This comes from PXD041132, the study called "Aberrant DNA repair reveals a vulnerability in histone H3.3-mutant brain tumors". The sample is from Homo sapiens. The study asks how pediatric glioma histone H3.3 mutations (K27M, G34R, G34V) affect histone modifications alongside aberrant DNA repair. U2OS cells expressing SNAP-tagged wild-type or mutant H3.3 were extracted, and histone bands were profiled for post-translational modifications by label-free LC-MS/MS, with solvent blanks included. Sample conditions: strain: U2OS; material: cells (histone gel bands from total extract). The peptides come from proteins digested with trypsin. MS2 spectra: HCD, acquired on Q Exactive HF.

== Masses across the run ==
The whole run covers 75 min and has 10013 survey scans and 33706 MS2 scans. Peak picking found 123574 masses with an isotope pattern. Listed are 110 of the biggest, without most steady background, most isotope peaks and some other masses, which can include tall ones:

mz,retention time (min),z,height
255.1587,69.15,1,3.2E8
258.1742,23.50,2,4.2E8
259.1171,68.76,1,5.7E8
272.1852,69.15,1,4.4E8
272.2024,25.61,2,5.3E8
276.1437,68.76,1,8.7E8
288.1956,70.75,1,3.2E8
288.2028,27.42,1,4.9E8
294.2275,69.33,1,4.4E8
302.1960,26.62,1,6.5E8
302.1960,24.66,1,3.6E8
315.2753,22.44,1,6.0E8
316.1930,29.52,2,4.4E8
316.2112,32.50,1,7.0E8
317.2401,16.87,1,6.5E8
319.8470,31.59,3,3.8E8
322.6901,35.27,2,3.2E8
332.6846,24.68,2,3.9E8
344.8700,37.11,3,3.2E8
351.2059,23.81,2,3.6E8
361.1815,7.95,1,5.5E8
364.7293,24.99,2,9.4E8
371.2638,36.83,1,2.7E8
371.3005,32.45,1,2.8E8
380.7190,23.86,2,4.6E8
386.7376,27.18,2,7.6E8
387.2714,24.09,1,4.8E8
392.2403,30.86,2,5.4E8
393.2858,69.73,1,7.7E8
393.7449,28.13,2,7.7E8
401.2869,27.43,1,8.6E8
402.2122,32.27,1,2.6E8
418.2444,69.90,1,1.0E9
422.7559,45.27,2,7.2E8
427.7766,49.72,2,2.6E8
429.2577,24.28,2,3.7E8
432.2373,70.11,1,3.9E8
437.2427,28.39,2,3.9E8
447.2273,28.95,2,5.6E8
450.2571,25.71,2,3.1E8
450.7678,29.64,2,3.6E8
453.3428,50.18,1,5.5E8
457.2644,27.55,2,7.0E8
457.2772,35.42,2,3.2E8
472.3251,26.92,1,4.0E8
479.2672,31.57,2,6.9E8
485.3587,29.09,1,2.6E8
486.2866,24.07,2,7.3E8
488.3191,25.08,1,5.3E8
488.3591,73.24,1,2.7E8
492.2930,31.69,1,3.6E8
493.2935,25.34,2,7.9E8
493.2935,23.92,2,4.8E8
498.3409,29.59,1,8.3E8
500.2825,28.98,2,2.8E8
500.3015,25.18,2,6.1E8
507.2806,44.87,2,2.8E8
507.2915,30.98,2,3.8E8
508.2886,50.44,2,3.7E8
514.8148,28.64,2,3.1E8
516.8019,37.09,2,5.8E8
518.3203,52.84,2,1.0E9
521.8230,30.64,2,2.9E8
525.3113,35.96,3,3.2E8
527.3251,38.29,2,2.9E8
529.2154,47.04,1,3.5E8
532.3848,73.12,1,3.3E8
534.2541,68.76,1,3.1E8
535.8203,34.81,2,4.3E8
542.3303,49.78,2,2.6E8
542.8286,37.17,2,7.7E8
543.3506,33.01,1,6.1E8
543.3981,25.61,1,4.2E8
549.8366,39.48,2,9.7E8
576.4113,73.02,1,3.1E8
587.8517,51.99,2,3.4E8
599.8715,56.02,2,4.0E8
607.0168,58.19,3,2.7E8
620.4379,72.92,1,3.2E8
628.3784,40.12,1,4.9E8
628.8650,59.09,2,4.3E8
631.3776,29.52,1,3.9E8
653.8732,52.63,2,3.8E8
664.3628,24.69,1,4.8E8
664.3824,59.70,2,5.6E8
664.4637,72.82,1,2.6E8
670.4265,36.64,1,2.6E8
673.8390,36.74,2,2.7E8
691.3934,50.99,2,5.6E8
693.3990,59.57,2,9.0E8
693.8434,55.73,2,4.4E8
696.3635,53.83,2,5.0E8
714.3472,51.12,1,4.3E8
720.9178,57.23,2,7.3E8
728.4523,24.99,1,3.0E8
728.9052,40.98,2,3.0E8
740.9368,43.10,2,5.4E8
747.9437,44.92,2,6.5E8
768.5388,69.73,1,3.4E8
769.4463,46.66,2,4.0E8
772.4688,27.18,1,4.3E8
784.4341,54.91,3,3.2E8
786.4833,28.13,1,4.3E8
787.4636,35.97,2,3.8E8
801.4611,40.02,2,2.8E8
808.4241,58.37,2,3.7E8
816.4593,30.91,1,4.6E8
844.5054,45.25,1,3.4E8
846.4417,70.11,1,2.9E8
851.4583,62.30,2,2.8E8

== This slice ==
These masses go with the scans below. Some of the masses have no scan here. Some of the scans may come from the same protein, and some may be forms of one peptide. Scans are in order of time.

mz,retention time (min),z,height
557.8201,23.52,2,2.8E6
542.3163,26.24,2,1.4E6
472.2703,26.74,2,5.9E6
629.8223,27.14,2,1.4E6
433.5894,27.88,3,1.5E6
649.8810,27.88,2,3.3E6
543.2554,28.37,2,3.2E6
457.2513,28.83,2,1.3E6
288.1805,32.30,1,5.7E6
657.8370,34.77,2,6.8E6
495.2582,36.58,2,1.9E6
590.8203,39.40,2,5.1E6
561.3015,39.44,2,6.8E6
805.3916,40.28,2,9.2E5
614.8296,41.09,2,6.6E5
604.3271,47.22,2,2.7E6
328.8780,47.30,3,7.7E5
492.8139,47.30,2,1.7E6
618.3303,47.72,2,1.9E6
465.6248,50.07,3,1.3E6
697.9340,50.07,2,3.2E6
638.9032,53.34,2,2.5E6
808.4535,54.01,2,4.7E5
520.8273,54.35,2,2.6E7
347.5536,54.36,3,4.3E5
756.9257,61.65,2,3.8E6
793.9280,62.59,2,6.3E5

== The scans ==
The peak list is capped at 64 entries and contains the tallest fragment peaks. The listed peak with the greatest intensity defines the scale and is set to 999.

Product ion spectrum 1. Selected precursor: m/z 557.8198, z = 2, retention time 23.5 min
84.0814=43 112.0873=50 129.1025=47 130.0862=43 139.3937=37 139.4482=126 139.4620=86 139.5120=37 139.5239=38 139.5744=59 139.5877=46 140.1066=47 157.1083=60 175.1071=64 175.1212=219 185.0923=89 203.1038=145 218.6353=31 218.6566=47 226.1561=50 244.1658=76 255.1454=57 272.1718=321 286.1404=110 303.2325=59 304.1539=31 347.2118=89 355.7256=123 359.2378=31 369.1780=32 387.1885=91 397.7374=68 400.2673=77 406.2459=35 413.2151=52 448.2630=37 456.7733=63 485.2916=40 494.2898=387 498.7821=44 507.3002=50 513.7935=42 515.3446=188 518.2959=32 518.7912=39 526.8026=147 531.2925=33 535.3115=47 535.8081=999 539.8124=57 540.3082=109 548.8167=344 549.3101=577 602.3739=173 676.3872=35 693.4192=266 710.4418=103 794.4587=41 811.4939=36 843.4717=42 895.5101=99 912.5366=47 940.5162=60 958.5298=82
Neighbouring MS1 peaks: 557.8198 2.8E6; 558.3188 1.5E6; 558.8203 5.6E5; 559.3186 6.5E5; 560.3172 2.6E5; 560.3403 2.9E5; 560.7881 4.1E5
Proposed peptides:
* TTTTPGRKPR (high, 99%)
Peak annotations: Imm-K-NH3 = 84.0814 | Imm-R-NH3 = 112.0873 | y1-H2O = 157.1083 | a2 = 175.1071 | y1 = 175.1212 | b2-H2O = 185.0923 | b2 = 203.1038 | internal KP = 226.1561 | y2-NH3 = 255.1454 | y2 = 272.1718 | b3-H2O = 286.1404 | b3 = 304.1539 | y6-NH3++ = 347.2118 | y6++ = 355.7256 | b4-H2O = 387.1885 | y7-NH3++ = 397.7374 | y3 = 400.2673 | y7++ = 406.2459 | y8-NH3++ = 448.2630 | y8++ = 456.7733 | y9-NH3++ = 498.7821 | y9++ = 507.3002 | p-H2O++ = 548.8167 | p-NH3++ = 549.3101 | y6-NH3 = 693.4192 | y6 = 710.4418 | y7-NH3 = 794.4587 | y7 = 811.4939 | b8 = 843.4717 | y8-NH3 = 895.5101 | y8 = 912.5366 | b9 = 940.5162

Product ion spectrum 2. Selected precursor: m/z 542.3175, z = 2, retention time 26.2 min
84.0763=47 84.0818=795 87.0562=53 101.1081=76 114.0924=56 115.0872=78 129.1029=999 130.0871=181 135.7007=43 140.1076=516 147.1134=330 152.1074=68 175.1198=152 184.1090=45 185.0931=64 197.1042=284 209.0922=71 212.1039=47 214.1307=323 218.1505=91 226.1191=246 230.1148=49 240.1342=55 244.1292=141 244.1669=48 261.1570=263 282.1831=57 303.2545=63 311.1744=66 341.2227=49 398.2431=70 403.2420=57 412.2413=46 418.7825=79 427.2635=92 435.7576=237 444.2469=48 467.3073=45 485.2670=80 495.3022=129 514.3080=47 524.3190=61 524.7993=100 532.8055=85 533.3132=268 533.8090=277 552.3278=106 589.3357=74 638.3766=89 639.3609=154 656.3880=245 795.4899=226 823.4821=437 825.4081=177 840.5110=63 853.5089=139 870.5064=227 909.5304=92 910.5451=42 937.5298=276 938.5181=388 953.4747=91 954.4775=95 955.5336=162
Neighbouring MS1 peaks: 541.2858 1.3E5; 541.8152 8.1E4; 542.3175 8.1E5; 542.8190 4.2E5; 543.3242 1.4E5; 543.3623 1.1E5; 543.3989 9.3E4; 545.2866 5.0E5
Proposed peptides:
* GRPK[Propionyl]GSK[Propionyl]NK (fairly high, 90%)
Peak annotations: Imm-K-NH3 = 84.0818 | Imm-N = 87.0562 | Imm-K = 101.1081 | y1-H2O = 129.1029 | y1-NH3 = 130.0871 | y1 = 147.1134 | b2-NH3 = 197.1042 | b2 = 214.1307 | y2-NH3 = 244.1292 | y2 = 261.1570 | b6-H2O++ = 311.1744 | b7-H2O++ = 403.2420 | b7++ = 412.2413 | y7++ = 435.7576 | a4 = 467.3073 | b4 = 495.3022 | p-H2O++ = 533.3132 | p-NH3++ = 533.8090 | b5 = 552.3278 | y5 = 589.3357 | b6 = 639.3609 | a7 = 795.4899 | b7 = 823.4821 | y7 = 870.5064 | a8 = 909.5304 | b8 = 937.5298

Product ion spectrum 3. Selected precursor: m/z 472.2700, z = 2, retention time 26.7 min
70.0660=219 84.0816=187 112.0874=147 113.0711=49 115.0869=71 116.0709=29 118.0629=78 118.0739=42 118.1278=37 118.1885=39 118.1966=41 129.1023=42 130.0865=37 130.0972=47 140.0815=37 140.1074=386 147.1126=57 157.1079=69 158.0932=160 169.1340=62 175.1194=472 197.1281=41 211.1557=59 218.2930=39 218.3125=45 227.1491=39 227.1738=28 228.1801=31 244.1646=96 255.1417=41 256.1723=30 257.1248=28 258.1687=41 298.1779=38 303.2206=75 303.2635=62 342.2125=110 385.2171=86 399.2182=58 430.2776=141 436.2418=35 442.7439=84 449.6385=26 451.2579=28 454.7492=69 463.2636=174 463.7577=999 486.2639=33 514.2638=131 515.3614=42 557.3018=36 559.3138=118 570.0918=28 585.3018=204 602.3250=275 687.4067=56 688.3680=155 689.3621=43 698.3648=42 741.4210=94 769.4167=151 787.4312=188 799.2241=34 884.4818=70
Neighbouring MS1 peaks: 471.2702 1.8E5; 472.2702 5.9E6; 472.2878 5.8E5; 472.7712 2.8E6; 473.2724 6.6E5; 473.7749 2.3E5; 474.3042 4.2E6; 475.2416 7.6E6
Proposed peptides:
* RVEEAK[Propionyl]R (fairly high, 90%)
Peak annotations: Imm-R-NH3 = 112.0874 | y1-H2O = 157.1079 | y1-NH3 = 158.0932 | y1 = 175.1194 | a2 = 228.1801 | b2 = 256.1723 | y2-NH3 = 342.2125 | b3 = 385.2171 | y3 = 430.2776 | p-H2O++ = 463.2636 | p-NH3++ = 463.7577 | a4 = 486.2639 | b4 = 514.2638 | a5 = 557.3018 | y4 = 559.3138 | b5 = 585.3018 | y5 = 688.3680 | a6 = 741.4210 | b6 = 769.4167 | y6 = 787.4312

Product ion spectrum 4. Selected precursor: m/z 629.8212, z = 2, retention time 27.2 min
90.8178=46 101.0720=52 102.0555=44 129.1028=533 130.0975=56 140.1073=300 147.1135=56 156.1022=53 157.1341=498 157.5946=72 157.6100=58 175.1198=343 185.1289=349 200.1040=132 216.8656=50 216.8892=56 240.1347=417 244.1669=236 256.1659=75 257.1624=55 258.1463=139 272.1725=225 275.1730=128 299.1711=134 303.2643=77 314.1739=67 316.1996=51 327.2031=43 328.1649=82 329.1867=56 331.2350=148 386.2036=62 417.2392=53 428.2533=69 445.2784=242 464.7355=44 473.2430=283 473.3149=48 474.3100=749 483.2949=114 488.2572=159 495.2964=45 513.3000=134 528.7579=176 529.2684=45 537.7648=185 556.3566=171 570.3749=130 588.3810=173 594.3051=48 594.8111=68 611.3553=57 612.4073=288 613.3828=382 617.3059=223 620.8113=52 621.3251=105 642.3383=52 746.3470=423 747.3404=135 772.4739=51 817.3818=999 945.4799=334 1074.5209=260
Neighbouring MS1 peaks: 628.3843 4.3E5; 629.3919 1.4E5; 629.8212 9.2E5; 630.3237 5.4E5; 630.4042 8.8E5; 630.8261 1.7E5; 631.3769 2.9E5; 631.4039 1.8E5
Proposed peptides:
* ALEKAEENAQR (high, 99%)
Peak annotations: Imm-Q = 101.0720 | Imm-E = 102.0555 | a2 = 157.1341 | y1 = 175.1198 | b2 = 185.1289 | internal AQ = 200.1040 | internal EK-H2O = 240.1347 | internal EK = 258.1463 | b3 = 314.1739 | b7++ = 386.2036 | y8-NH3++ = 464.7355 | y8++ = 473.2430 | y4 = 488.2572 | b5-H2O = 495.2964 | b5 = 513.3000 | y9-H2O++ = 528.7579 | y9++ = 537.7648 | y10++ = 594.3051 | y10++ isotope = 594.8111 | y5 = 617.3059 | y6 = 746.3470 | y7 = 817.3818 | y8 = 945.4799 | y9 = 1074.5209

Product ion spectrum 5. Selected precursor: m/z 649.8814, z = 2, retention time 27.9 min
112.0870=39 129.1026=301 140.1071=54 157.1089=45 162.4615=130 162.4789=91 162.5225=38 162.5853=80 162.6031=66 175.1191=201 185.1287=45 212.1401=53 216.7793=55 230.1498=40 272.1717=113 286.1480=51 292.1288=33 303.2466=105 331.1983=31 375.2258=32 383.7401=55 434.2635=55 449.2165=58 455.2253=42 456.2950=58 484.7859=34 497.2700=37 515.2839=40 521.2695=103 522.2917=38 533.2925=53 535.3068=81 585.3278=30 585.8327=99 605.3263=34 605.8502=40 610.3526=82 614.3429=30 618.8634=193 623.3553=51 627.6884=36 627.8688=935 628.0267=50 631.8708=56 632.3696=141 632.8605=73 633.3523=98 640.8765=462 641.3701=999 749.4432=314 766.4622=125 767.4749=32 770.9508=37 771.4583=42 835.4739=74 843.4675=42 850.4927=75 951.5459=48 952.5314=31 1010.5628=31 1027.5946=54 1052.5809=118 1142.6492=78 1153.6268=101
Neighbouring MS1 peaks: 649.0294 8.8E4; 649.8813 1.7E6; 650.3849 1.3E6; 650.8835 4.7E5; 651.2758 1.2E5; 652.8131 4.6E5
Against scan 1, this peptide measures about 184.12 Da heavier. Recurring here: scan 1's y1 and y2. Shifted by that mass: that scan's b8 to 1027.5946 (b9 here).
Proposed peptides:
* KTTTTPGRK[Propionyl]PR (fairly high, 90%)
Peak annotations: Imm-R-NH3 = 112.0870 | y1-H2O = 157.1089 | y1 = 175.1191 | b2-H2O = 212.1401 | b2 = 230.1498 | y2 = 272.1717 | b3 = 331.1983 | y6-NH3++ = 375.2258 | y6++ = 383.7401 | y7++ = 434.2635 | y3 = 456.2950 | y8++ = 484.7859 | b5-H2O = 515.2839 | b5 = 533.2925 | y9++ = 535.3068 | y10++ = 585.8327 | p-H2O++ = 640.8765 | p-NH3++ = 641.3701 | y6-NH3 = 749.4432 | y6 = 766.4622 | b8 = 843.4675 | y7-NH3 = 850.4927 | y8-NH3 = 951.5459 | b9-NH3 = 1010.5628 | b9 = 1027.5946 | y9-NH3 = 1052.5809 | y10-NH3 = 1153.6268

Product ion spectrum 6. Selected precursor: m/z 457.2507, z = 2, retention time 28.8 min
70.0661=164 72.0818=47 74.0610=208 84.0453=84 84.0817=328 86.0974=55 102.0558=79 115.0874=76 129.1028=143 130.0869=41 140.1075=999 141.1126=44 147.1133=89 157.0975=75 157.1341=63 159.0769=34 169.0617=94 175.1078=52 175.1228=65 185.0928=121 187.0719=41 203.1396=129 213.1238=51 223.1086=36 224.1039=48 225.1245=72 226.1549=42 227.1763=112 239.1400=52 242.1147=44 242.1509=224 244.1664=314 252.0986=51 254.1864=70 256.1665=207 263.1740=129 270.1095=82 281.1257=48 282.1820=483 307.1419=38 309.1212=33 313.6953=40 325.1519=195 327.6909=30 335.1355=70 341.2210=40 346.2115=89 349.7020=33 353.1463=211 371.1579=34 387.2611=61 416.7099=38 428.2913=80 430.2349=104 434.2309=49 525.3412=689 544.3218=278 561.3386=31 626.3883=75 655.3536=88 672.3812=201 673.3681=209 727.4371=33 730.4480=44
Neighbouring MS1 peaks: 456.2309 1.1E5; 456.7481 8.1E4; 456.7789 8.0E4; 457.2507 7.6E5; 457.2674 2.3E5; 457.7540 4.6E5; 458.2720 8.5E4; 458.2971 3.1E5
Proposed peptides:
* EGTTPK[Propionyl]PK (fairly high, 90%)
Peak annotations: Imm-P = 70.0661 | Imm-T = 74.0610 | Imm-E-H2O = 84.0453 | Imm-K-NH3 = 84.0817 | a1 = 102.0558 | y1-H2O = 129.1028 | y1-NH3 = 130.0869 | y1 = 147.1133 | a2 = 159.0769 | b2-H2O = 169.0617 | b2 = 187.0719 | y2-H2O = 226.1549 | y2 = 244.1664 | y4++ = 263.1740 | b3-H2O = 270.1095 | y5++ = 313.6953 | b4-H2O = 371.1579 | y3 = 428.2913 | y4 = 525.3412 | y5 = 626.3883 | y6 = 727.4371

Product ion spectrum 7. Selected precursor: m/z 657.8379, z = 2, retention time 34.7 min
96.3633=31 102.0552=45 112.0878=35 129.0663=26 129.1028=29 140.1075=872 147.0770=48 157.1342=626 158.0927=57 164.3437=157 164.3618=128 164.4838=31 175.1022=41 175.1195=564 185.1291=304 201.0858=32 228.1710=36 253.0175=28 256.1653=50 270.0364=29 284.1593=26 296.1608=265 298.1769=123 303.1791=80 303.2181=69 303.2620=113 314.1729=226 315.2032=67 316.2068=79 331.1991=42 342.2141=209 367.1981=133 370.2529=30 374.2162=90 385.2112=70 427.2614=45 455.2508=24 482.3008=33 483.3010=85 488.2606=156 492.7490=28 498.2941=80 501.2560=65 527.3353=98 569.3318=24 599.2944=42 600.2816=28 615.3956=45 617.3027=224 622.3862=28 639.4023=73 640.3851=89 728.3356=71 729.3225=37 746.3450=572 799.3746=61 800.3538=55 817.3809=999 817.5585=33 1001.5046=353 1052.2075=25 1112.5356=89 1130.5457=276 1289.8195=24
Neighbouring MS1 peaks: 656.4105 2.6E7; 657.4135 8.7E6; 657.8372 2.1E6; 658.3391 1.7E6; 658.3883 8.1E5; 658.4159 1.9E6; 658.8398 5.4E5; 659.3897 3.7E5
Compared with scan 4, the neutral mass is about 56.03 Da heavier. Recurring here: scan 4's b2, b3, y1, y4, y5, y6 and y7. Moved by the same mass, divided by the ion's charge: that scan's b5 to 569.3318, y8 to 1001.5046, y8++ to 501.2560, y9 to 1130.5457.
Proposed peptides:
* ALEK[Propionyl]AEENAQR (fairly high, 90%)
Peak annotations: Imm-E = 102.0552 | Imm-R-NH3 = 112.0878 | a2 = 157.1342 | y1-NH3 = 158.0927 | y1 = 175.1195 | b2 = 185.1291 | internal AE = 201.0858 | internal K[Propionyl]A-CO = 228.1710 | internal K[Propionyl]A = 256.1653 | b3-H2O = 296.1608 | y2 = 303.1791 | b3 = 314.1729 | internal EK[Propionyl]A-H2O = 367.1981 | y3 = 374.2162 | internal EK[Propionyl]A = 385.2112 | y4 = 488.2606 | b4 = 498.2941 | y8++ = 501.2560 | b5 = 569.3318 | y5-H2O = 599.2944 | y5-NH3 = 600.2816 | y5 = 617.3027 | y6-H2O = 728.3356 | y6-NH3 = 729.3225 | y6 = 746.3450 | y7-H2O = 799.3746 | y7-NH3 = 800.3538 | y7 = 817.3809 | y8 = 1001.5046 | y9-H2O = 1112.5356 | y9 = 1130.5457

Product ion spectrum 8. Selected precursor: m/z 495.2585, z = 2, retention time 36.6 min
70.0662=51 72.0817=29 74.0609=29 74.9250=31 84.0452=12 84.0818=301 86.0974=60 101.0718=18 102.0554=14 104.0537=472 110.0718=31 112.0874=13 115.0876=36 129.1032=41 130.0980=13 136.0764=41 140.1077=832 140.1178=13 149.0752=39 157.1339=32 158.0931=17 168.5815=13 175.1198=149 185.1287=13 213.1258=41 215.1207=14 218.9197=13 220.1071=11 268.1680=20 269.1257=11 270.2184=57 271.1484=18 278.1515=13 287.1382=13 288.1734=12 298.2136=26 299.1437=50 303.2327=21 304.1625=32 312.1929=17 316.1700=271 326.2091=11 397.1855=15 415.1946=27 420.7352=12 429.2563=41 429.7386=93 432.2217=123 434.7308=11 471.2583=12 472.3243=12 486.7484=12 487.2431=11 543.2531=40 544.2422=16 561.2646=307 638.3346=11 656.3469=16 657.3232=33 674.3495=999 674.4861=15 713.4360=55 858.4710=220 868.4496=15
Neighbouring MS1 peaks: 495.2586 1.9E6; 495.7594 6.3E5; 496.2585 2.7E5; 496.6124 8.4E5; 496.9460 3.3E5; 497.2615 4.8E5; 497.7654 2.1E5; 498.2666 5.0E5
Proposed peptides:
* MK[Propionyl]LEQER (fairly high, 90%)
Peak annotations: Imm-E-H2O = 84.0452 | Imm-L/I = 86.0974 | Imm-Q = 101.0718 | Imm-E = 102.0554 | Imm-M = 104.0537 | Imm-R-NH3 = 112.0874 | y1-NH3 = 158.0931 | y1 = 175.1198 | internal K[Propionyl]L-CO = 270.2184 | y2-NH3 = 287.1382 | a2 = 288.1734 | internal K[Propionyl]L = 298.2136 | b2-NH3 = 299.1437 | y2 = 304.1625 | b2 = 316.1700 | y3-NH3 = 415.1946 | y6-H2O++ = 420.7352 | b3 = 429.2563 | y6++ = 429.7386 | y3 = 432.2217 | p-NH3++ = 486.7484 | y4-H2O = 543.2531 | y4-NH3 = 544.2422 | y4 = 561.2646 | y5-NH3 = 657.3232 | y5 = 674.3495 | y6 = 858.4710

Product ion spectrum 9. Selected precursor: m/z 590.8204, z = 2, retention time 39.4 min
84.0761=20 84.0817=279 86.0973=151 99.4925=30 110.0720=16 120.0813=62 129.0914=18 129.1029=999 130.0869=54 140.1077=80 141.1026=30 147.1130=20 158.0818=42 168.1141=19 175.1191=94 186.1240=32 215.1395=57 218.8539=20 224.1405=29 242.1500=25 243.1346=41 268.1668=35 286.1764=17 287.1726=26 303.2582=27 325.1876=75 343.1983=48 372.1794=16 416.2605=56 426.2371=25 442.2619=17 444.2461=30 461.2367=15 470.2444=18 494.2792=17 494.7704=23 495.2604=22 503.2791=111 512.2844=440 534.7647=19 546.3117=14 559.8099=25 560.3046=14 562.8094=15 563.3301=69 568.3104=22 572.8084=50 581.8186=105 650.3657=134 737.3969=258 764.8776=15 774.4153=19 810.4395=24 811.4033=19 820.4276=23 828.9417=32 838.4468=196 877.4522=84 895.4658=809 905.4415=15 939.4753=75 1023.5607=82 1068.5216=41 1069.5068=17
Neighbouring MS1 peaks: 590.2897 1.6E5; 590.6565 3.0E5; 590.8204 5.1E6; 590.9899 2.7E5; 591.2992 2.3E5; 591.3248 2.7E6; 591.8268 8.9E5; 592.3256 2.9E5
Proposed peptides: unidentified

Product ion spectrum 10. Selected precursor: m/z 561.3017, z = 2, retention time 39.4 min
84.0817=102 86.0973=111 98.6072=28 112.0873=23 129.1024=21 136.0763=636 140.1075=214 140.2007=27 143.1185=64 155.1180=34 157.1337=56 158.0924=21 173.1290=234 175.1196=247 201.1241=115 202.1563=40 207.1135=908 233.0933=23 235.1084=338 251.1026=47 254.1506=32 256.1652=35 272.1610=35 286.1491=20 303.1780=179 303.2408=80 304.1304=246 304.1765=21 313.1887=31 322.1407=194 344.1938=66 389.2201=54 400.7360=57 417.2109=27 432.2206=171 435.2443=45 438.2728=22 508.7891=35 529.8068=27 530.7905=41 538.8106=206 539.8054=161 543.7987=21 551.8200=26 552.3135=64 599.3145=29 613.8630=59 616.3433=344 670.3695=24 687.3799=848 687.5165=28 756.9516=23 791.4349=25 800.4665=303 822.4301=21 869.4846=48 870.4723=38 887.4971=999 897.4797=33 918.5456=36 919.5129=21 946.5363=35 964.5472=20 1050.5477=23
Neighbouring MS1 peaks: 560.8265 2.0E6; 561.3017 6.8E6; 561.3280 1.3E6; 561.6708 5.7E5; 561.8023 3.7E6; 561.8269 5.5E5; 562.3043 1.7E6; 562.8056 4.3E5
Proposed peptides:
* AYSLAK[Propionyl]EQR (fairly high, 90%)
Peak annotations: Imm-L/I = 86.0973 | Imm-R-NH3 = 112.0873 | Imm-Y = 136.0763 | y1-NH3 = 158.0924 | internal SL-CO = 173.1290 | y1 = 175.1196 | internal SL = 201.1241 | a2 = 207.1135 | internal YS-H2O = 233.0933 | b2 = 235.1084 | internal YS = 251.1026 | internal SLA-H2O = 254.1506 | internal AK[Propionyl] = 256.1652 | internal SLA = 272.1610 | y2-NH3 = 286.1491 | y2 = 303.1780 | b3-H2O = 304.1304 | b3 = 322.1407 | y5++ = 344.1938 | y6++ = 400.7360 | b4-H2O = 417.2109 | y3 = 432.2206 | y7-H2O++ = 435.2443 | y4-NH3 = 599.3145 | y4 = 616.3433 | y5 = 687.3799 | y6 = 800.4665 | y7-H2O = 869.4846 | y7-NH3 = 870.4723 | y7 = 887.4971

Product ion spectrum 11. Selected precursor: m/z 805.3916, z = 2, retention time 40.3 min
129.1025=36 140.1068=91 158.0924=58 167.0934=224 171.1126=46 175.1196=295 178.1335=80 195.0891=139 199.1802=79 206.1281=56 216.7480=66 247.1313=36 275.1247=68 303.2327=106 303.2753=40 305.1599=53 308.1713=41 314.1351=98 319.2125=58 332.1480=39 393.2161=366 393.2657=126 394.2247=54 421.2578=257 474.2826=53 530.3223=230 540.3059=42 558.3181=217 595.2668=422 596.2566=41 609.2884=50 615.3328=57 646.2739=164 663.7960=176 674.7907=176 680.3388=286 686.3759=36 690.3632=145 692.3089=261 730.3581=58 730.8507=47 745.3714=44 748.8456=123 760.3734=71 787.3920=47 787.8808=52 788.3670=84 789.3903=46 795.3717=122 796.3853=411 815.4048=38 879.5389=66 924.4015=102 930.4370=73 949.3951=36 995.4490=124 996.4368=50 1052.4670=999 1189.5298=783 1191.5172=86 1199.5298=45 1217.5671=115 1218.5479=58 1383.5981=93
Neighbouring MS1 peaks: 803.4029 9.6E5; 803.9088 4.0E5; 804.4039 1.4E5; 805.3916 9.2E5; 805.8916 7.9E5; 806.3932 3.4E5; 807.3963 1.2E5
Proposed peptides:
* LIGHHGAEDATDAFR (high, 99%)
Peak annotations: y1-NH3 = 158.0924 | internal GH-CO = 167.0934 | internal IG = 171.1126 | y1 = 175.1196 | internal GH = 195.0891 | a2 = 199.1802 | internal HH-CO = 247.1313 | internal HH = 275.1247 | y2-NH3 = 305.1599 | internal IGH = 308.1713 | internal GHH = 332.1480 | b4 = 421.2578 | a5 = 530.3223 | b5-H2O = 540.3059 | b5 = 558.3181 | y11++ = 595.2668 | y5 = 609.2884 | b6 = 615.3328 | y12++ = 663.7960 | y6 = 680.3388 | b7 = 686.3759 | y13++ = 692.3089 | y14++ = 748.8456 | y7 = 795.3717 | p-H2O++ = 796.3853 | b8 = 815.4048 | y8 = 924.4015 | b9 = 930.4370 | y9 = 995.4490 | y10 = 1052.4670 | y11 = 1189.5298 | b12-H2O = 1199.5298 | b12 = 1217.5671 | y13 = 1383.5981

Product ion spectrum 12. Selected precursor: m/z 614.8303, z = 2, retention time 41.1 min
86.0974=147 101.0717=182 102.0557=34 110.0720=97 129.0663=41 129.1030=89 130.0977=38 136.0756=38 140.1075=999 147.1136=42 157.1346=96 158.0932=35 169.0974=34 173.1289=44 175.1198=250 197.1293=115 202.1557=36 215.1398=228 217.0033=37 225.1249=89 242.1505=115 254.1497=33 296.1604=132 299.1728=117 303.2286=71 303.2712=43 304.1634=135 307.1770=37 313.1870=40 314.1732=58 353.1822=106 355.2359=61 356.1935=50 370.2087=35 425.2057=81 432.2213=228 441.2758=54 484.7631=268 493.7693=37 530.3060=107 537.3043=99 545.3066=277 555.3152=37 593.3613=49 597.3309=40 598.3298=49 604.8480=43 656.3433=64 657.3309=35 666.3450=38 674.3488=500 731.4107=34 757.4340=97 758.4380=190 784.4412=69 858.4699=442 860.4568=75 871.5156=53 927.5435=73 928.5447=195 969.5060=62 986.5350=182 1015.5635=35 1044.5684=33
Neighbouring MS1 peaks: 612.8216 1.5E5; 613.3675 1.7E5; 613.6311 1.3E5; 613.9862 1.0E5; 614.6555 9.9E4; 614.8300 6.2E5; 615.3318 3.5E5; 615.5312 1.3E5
Proposed peptides:
* ELQK[Propionyl]ELQER (fairly high, 90%)
Peak annotations: Imm-L/I = 86.0974 | Imm-Q = 101.0717 | a1 = 102.0557 | y1-NH3 = 158.0932 | y1 = 175.1198 | a2 = 215.1398 | b2-H2O = 225.1249 | internal LQ = 242.1505 | internal K[Propionyl]E-H2O = 296.1604 | y2 = 304.1634 | internal QK[Propionyl] = 313.1870 | internal K[Propionyl]E = 314.1732 | b3-H2O = 353.1822 | y3 = 432.2213 | y7-H2O++ = 484.7631 | y7++ = 493.7693 | b4-H2O = 537.3043 | y4 = 545.3066 | b4 = 555.3152 | y5-H2O = 656.3433 | b5-H2O = 666.3450 | y5 = 674.3488 | y6 = 858.4699 | y7-NH3 = 969.5060 | y7 = 986.5350

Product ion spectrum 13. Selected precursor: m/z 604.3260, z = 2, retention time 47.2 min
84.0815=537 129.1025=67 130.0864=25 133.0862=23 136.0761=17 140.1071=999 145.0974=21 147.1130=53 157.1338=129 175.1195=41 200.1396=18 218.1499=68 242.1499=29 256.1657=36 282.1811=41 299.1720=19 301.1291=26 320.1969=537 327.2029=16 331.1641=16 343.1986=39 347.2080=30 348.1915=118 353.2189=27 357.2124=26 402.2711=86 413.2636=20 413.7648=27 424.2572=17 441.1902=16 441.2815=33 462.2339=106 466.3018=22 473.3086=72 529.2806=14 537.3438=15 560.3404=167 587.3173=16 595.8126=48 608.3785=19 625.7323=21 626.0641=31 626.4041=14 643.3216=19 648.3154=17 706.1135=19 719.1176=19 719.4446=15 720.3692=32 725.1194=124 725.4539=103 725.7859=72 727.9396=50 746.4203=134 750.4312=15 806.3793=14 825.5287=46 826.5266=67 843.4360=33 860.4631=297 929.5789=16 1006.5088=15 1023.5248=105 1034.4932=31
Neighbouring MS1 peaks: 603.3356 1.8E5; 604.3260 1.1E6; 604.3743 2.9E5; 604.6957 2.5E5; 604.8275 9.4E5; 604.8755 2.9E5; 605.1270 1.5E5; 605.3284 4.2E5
Proposed peptides:
* K[Propionyl]YNWSAK[Propionyl]AK (fairly high, 85%)
Peak annotations: Imm-K-NH3 = 84.0815 | y1-H2O = 129.1025 | y1-NH3 = 130.0864 | Imm-Y = 136.0761 | y1 = 147.1130 | a1 = 157.1338 | y2-H2O = 200.1396 | y2 = 218.1499 | internal AK[Propionyl] = 256.1657 | internal NW = 301.1291 | a2 = 320.1969 | internal AK[Propionyl]A = 327.2029 | b2-NH3 = 331.1641 | internal SAK[Propionyl] = 343.1986 | b2 = 348.1915 | y3 = 402.2711 | b3 = 462.2339 | y4 = 473.3086 | internal WSAK[Propionyl] = 529.2806 | y5 = 560.3404 | p-NH3++ = 595.8126 | b4 = 648.3154 | y6 = 746.4203 | b6 = 806.3793 | y7-NH3 = 843.4360 | y7 = 860.4631 | y8-NH3 = 1006.5088 | y8 = 1023.5248

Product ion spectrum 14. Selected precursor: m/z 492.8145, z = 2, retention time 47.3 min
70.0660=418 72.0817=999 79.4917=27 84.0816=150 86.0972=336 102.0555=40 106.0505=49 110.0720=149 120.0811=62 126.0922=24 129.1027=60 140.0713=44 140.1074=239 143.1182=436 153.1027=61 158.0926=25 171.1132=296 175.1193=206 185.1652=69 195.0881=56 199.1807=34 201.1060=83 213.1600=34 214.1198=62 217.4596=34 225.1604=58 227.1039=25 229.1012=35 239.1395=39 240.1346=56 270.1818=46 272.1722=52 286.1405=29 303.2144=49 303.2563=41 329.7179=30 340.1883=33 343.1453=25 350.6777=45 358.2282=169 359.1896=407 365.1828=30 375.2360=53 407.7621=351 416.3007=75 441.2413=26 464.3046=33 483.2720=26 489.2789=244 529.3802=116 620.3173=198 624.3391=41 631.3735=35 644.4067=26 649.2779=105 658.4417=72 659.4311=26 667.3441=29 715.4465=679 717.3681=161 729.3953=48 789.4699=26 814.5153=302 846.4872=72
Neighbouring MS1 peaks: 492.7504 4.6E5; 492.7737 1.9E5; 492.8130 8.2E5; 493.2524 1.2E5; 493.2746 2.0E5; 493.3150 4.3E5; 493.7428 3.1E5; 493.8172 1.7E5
Proposed peptides:
* GLVGEIIKR (high, 99%)
Peak annotations: Imm-V = 72.0817 | Imm-K-NH3 = 84.0816 | Imm-L/I = 86.0972 | Imm-E = 102.0555 | a2 = 143.1182 | b2-H2O = 153.1027 | y1-NH3 = 158.0926 | b2 = 171.1132 | y1 = 175.1193 | internal LV-CO = 185.1652 | internal LV = 213.1600 | b3 = 270.1818 | internal VGE = 286.1405 | y2 = 303.2144 | y5++ = 329.7179 | y6++ = 358.2282 | y7++ = 407.7621 | y3 = 416.3007 | y8++ = 464.3046 | y4 = 529.3802 | y6 = 715.4465 | y7 = 814.5153

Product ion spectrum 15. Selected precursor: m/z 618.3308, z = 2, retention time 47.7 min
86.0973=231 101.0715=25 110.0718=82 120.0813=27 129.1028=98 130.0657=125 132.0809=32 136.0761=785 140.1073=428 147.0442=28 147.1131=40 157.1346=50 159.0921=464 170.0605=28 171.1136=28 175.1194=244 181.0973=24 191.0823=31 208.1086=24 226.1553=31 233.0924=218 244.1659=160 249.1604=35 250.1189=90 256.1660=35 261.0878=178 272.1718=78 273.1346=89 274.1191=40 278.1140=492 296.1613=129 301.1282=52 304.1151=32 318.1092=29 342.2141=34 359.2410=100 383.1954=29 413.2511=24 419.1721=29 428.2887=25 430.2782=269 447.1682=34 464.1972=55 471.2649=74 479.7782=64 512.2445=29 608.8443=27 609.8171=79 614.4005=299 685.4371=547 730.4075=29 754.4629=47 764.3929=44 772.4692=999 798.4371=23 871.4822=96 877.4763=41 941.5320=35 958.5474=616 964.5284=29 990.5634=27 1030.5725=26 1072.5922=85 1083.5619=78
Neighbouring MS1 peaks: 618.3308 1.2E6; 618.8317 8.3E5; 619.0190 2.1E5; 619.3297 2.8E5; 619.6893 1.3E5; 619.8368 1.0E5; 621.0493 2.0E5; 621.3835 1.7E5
Proposed peptides:
* YNWSAK[Propionyl]AK[Propionyl]R (fairly high, 90%)
Peak annotations: Imm-Y = 136.0761 | Imm-W = 159.0921 | y1 = 175.1194 | a2 = 250.1189 | internal AK[Propionyl] = 256.1660 | b2-NH3 = 261.0878 | internal NW-CO = 273.1346 | internal WS = 274.1191 | b2 = 278.1140 | internal NW = 301.1282 | y2-NH3 = 342.2141 | y2 = 359.2410 | y3-NH3 = 413.2511 | y3 = 430.2782 | b3-NH3 = 447.1682 | b3 = 464.1972 | y7-NH3++ = 471.2649 | y7++ = 479.7782 | p-NH3++ = 609.8171 | y4 = 614.4005 | y5 = 685.4371 | y6-H2O = 754.4629 | y6 = 772.4692 | y7 = 958.5474 | y8 = 1072.5922

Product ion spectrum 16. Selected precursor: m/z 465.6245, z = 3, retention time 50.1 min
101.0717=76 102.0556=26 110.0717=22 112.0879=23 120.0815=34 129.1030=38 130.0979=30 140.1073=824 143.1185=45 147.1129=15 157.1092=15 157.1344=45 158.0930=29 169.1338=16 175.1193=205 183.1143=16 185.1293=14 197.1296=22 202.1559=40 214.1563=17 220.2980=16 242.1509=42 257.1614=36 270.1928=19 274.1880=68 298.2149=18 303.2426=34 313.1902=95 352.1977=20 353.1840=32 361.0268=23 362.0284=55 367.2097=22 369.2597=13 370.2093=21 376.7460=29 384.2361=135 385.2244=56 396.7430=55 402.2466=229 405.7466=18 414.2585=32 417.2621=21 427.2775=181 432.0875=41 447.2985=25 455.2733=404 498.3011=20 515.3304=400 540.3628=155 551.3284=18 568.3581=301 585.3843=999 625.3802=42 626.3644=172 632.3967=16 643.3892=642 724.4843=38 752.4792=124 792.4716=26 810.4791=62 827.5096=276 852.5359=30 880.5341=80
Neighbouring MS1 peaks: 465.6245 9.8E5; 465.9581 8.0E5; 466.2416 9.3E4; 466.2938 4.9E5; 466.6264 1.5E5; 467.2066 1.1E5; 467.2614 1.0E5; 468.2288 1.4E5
Proposed peptides:
* RINALK[Propionyl]QLQVR (fairly high, 90%)
Peak annotations: Imm-Q = 101.0717 | Imm-R-NH3 = 112.0879 | y1-H2O = 157.1092 | internal AL-CO = 157.1344 | y1-NH3 = 158.0930 | y1 = 175.1193 | internal AL = 185.1293 | internal QL-CO = 214.1563 | internal QL = 242.1509 | y2-NH3 = 257.1614 | b2 = 270.1928 | y2 = 274.1880 | internal LK[Propionyl] = 298.2149 | internal K[Propionyl]Q = 313.1902 | b3-NH3 = 367.2097 | internal QLQ = 370.2093 | b6++ = 376.7460 | b3 = 384.2361 | y3-NH3 = 385.2244 | y3 = 402.2466 | y6-NH3++ = 405.7466 | y6++ = 414.2585 | a4 = 427.2775 | b4 = 455.2733 | y4-NH3 = 498.3011 | y4 = 515.3304 | a5 = 540.3628 | b5-NH3 = 551.3284 | b5 = 568.3581 | y5-NH3 = 626.3644 | y5 = 643.3892 | a6 = 724.4843 | b6 = 752.4792 | y6-NH3 = 810.4791 | y6 = 827.5096 | b7 = 880.5341

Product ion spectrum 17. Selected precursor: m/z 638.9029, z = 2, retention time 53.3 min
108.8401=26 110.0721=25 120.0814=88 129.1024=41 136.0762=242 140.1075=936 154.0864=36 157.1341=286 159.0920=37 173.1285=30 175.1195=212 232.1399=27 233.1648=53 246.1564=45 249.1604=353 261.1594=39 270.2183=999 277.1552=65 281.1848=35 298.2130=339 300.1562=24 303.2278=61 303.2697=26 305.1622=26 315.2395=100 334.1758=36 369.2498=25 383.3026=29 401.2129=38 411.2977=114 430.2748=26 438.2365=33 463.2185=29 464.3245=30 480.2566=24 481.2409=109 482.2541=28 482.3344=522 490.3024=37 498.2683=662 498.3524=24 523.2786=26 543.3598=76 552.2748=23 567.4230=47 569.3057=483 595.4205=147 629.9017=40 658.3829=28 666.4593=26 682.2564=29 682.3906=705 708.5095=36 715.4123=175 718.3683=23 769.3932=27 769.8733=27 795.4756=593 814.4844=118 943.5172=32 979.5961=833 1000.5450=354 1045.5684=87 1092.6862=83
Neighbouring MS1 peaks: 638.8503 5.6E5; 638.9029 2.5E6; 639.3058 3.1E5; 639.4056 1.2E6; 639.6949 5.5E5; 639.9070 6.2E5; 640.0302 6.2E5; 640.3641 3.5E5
Proposed peptides:
* IK[Propionyl]K[Propionyl]LIPNPNK (fairly high, 90%)
Peak annotations: y1-H2O = 129.1024 | y2 = 261.1594 | a2 = 270.2183 | b2-NH3 = 281.1848 | b2 = 298.2130 | internal K[Propionyl]K[Propionyl] = 369.2498 | internal K[Propionyl]LI = 411.2977 | b3-H2O = 464.3245 | b3 = 482.3344 | y8++ = 490.3024 | y5-NH3 = 552.2748 | a4 = 567.4230 | y5 = 569.3057 | b4 = 595.4205 | p-H2O++ = 629.9017 | y6 = 682.3906 | b5 = 708.5095 | y7 = 795.4756 | y8 = 979.5961

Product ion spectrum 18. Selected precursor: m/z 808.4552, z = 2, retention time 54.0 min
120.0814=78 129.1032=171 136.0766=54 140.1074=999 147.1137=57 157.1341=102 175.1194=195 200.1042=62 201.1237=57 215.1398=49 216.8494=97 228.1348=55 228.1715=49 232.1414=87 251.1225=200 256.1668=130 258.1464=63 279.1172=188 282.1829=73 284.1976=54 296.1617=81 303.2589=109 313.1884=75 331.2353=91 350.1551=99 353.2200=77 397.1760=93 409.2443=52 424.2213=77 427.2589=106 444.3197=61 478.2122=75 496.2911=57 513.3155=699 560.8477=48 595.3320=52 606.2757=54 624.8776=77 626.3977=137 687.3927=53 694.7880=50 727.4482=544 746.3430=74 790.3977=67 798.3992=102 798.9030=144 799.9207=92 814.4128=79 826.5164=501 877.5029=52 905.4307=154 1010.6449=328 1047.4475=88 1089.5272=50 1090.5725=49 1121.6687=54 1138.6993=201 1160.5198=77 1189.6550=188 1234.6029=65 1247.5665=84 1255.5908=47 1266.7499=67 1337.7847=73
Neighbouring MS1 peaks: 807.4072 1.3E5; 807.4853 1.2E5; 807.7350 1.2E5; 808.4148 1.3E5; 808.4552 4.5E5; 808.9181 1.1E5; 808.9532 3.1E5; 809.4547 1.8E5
Proposed peptides:
* MFAQQK[Propionyl]VTLPK[Propionyl]GR (fairly high, 90%)
Peak annotations: Imm-F = 120.0814 | y1 = 175.1194 | internal AQ = 200.1042 | internal VT = 201.1237 | internal TL = 215.1398 | y2 = 232.1414 | a2 = 251.1225 | b2 = 279.1172 | internal PK[Propionyl] = 282.1829 | internal K[Propionyl]V = 284.1976 | internal QK[Propionyl] = 313.1884 | b3 = 350.1551 | b4 = 478.2122 | y4-NH3 = 496.2911 | y4 = 513.3155 | y9-H2O++ = 560.8477 | b5 = 606.2757 | y10-H2O++ = 624.8776 | y5 = 626.3977 | y6 = 727.4482 | b6 = 790.3977 | y7 = 826.5164 | y8 = 1010.6449 | y9-NH3 = 1121.6687 | y9 = 1138.6993 | y10 = 1266.7499 | y11 = 1337.7847

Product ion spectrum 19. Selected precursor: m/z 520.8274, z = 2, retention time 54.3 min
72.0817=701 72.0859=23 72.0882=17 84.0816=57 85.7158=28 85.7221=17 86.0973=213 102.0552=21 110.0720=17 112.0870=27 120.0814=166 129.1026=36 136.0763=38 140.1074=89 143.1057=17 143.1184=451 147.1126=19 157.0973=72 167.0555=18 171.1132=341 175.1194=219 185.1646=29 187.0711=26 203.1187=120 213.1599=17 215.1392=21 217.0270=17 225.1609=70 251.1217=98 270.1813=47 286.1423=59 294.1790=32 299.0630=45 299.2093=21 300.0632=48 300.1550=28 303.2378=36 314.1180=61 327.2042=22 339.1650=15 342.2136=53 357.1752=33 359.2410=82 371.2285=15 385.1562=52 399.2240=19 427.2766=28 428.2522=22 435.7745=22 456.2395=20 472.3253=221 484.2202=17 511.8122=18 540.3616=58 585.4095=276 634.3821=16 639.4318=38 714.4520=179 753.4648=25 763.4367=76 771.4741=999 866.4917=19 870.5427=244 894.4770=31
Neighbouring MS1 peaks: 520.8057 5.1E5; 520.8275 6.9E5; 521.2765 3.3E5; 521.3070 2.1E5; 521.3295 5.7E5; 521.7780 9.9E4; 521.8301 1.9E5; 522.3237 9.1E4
Relative to scan 14, this peptide measures about 56.03 Da heavier. The peaks in common include that scan's b2, b3 and y1. Moved by the same mass: scan 14's y2 to 359.2410, y3 to 472.3253, y4 to 585.4095, y6 to 771.4741, y7 to 870.5427.
Proposed peptides:
* GLVGEIIK[Propionyl]R (fairly high, 90%)
Peak annotations: Imm-V = 72.0817 | Imm-L/I = 86.0973 | Imm-E = 102.0552 | Imm-R-NH3 = 112.0870 | internal VG-CO = 129.1026 | a2 = 143.1184 | internal VG = 157.0973 | b2 = 171.1132 | y1 = 175.1194 | internal LV-CO = 185.1646 | internal GE = 187.0711 | internal LV = 213.1599 | b3 = 270.1813 | internal VGE = 286.1423 | a4 = 299.2093 | internal GEI = 300.1550 | b4 = 327.2042 | y2-NH3 = 342.2136 | y2 = 359.2410 | internal LVGE = 399.2240 | y7++ = 435.7745 | y3 = 472.3253 | y4 = 585.4095 | y5 = 714.4520 | y6-H2O = 753.4648 | y6 = 771.4741 | y7 = 870.5427

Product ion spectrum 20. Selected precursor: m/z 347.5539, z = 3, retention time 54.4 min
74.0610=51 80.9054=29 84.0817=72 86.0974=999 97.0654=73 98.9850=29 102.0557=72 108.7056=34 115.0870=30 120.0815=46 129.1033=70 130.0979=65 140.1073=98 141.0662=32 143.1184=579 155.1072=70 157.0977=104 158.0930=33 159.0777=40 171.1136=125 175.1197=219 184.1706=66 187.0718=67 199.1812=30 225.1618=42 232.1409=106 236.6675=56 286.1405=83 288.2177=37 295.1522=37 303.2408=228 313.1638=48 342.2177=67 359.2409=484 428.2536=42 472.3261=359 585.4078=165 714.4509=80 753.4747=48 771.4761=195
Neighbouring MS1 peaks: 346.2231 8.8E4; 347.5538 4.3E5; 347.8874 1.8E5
The same neutral mass as scan 19, in a different charge state and at about the same time. Recurring here: scan 19's b2, y1, y2, y3, y4, y5 and y6.
Proposed peptides:
* GLVGEIIK[Propionyl]R (fairly high, 90%)
Peak annotations: Imm-L/I = 86.0974 | Imm-E = 102.0557 | internal VG-CO = 129.1033 | a2 = 143.1184 | internal VG = 157.0977 | y1-NH3 = 158.0930 | internal GE-CO = 159.0777 | b2 = 171.1136 | y1 = 175.1197 | internal GE = 187.0718 | y3++ = 236.6675 | internal VGE = 286.1405 | y2-NH3 = 342.2177 | y2 = 359.2409 | y3 = 472.3261 | y4 = 585.4078 | y5 = 714.4509 | y6 = 771.4761

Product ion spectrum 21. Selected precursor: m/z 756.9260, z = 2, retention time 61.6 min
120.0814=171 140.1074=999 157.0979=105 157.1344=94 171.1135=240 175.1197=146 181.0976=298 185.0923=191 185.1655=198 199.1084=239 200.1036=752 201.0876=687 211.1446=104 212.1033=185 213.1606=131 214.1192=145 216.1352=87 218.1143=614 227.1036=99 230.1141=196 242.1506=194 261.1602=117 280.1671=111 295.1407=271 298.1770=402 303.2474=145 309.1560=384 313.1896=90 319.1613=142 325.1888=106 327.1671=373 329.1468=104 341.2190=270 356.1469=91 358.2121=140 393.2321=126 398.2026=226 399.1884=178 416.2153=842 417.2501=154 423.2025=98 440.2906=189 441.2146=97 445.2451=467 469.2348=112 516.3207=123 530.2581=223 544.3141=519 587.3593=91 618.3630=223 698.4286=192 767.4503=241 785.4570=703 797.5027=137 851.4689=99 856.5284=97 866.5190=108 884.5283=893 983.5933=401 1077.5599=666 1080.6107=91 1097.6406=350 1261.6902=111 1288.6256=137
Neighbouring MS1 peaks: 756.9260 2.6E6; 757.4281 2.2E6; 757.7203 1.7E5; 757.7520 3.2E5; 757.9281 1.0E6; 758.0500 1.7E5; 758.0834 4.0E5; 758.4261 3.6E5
Proposed peptides:
* SPLFVGK[Propionyl]VVNPTQA (fairly high, 90%)
Peak annotations: Imm-F = 120.0814 | a2 = 157.0979 | internal PT-CO = 171.1135 | internal PT-H2O = 181.0976 | b2 = 185.0923 | internal PT = 199.1084 | y2-H2O = 200.1036 | y2-NH3 = 201.0876 | internal PL = 211.1446 | internal NP = 212.1033 | internal VN = 214.1192 | y2 = 218.1143 | internal TQ = 230.1141 | internal GK[Propionyl] = 242.1506 | internal LF = 261.1602 | b3-H2O = 280.1671 | b3 = 298.1770 | internal PTQ-H2O = 309.1560 | internal VVN = 313.1896 | y3 = 319.1613 | internal PTQ = 327.1671 | internal VGK[Propionyl] = 341.2190 | internal PLF = 358.2121 | b7++ = 393.2321 | y4-H2O = 398.2026 | y4-NH3 = 399.1884 | y4 = 416.2153 | a4 = 417.2501 | internal VGK[Propionyl]V = 440.2906 | b4 = 445.2451 | a5 = 516.3207 | y5 = 530.2581 | b5 = 544.3141 | internal PLFVGK[Propionyl] = 698.4286 | b7-H2O = 767.4503 | b7 = 785.4570 | a8 = 856.5284 | b8-H2O = 866.5190 | b8 = 884.5283 | b9 = 983.5933 | b10-NH3 = 1080.6107 | b10 = 1097.6406

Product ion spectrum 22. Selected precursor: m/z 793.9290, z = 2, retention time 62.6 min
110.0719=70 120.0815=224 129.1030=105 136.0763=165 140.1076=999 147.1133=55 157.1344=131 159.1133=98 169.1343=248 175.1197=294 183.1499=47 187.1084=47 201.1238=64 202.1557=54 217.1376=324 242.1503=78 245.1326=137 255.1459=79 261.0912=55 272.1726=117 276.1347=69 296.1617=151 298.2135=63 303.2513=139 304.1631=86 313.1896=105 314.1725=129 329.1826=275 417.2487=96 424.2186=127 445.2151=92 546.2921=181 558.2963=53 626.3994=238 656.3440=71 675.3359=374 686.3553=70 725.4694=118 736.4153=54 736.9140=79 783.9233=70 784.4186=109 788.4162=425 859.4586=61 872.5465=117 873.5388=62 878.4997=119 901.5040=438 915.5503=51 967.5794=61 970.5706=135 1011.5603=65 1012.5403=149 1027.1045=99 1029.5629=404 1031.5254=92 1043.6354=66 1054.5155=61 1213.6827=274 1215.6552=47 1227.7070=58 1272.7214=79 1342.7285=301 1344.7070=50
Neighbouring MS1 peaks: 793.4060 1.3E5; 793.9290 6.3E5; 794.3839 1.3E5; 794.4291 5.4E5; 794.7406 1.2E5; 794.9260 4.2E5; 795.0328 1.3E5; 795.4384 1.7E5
Proposed peptides:
* IMEK[Propionyl]QLLEELER (fairly high, 90%)
Peak annotations: y1 = 175.1197 | a2 = 217.1376 | b2 = 245.1326 | y2 = 304.1631 | y3 = 417.2487 | internal MEK[Propionyl] = 445.2151 | y4 = 546.2921 | b4 = 558.2963 | y5 = 675.3359 | b5 = 686.3553 | y6 = 788.4162 | y7 = 901.5040 | y8-H2O = 1011.5603 | y8-NH3 = 1012.5403 | y8 = 1029.5629 | y9 = 1213.6827 | y10 = 1342.7285

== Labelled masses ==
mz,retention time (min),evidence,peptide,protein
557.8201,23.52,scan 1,TTTTPGRKPR,HMGA1
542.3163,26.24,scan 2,GRPK[Propionyl]GSK[Propionyl]NK,HMGA1 (or a close relative)
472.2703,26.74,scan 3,RVEEAK[Propionyl]R,ARGLU1
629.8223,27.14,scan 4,ALEKAEENAQR,SMYD5
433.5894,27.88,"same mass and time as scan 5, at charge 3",KTTTTPGRK[Propionyl]PR,HMGA1
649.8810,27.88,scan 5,KTTTTPGRK[Propionyl]PR,HMGA1
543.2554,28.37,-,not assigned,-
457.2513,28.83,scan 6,EGTTPK[Propionyl]PK,RPL37
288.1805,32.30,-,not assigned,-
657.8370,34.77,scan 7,ALEK[Propionyl]AEENAQR,SMYD5
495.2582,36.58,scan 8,MK[Propionyl]LEQER,ARGLU1
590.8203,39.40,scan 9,not assigned,-
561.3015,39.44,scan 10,AYSLAK[Propionyl]EQR,STUB1
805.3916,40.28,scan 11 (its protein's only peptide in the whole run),LIGHHGAEDATDAFR,FADS3 (rests on one peptide)
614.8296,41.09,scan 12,ELQK[Propionyl]ELQER,BZW2
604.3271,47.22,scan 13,K[Propionyl]YNWSAK[Propionyl]AK,RPL37
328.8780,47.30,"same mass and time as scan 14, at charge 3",GLVGEIIKR,NME2 (or a close relative)
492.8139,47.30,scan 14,GLVGEIIKR,NME2 (or a close relative)
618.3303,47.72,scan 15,YNWSAK[Propionyl]AK[Propionyl]R,RPL37
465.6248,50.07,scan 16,RINALK[Propionyl]QLQVR,NAP1L4
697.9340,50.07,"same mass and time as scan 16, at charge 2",RINALK[Propionyl]QLQVR,NAP1L4
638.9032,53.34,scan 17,IK[Propionyl]K[Propionyl]LIPNPNK,RPP38
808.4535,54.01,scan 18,MFAQQK[Propionyl]VTLPK[Propionyl]GR,RFC2
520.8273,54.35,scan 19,GLVGEIIK[Propionyl]R,NME2 (or a close relative)
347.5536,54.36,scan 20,GLVGEIIK[Propionyl]R,NME2 (or a close relative)
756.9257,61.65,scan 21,SPLFVGK[Propionyl]VVNPTQA,"SERPINA1 of Bos taurus, a contaminant"
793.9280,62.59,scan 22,IMEK[Propionyl]QLLEELER,ARGLU1

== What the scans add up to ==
- Scans 1, 2 and 5: 3 peptides of High mobility group protein HMG-I/HMG-Y (HMGA1, P17096). These scans cover residues 59-67 and 74-84 of its 107 residues. 1 of the peptides could also come from a close relative.
- Scans 3, 8 and 22: 3 peptides of Arginine and glutamate-rich protein 1 (ARGLU1, Q9NWB6). These scans cover residues 160-178 and 238-244 of its 273 residues.
- Scans 6, 13 and 15: 3 peptides of Large ribosomal subunit protein eL37 (RPL37, P61927). These scans cover residues 46-55 and 80-87 of its 97 residues.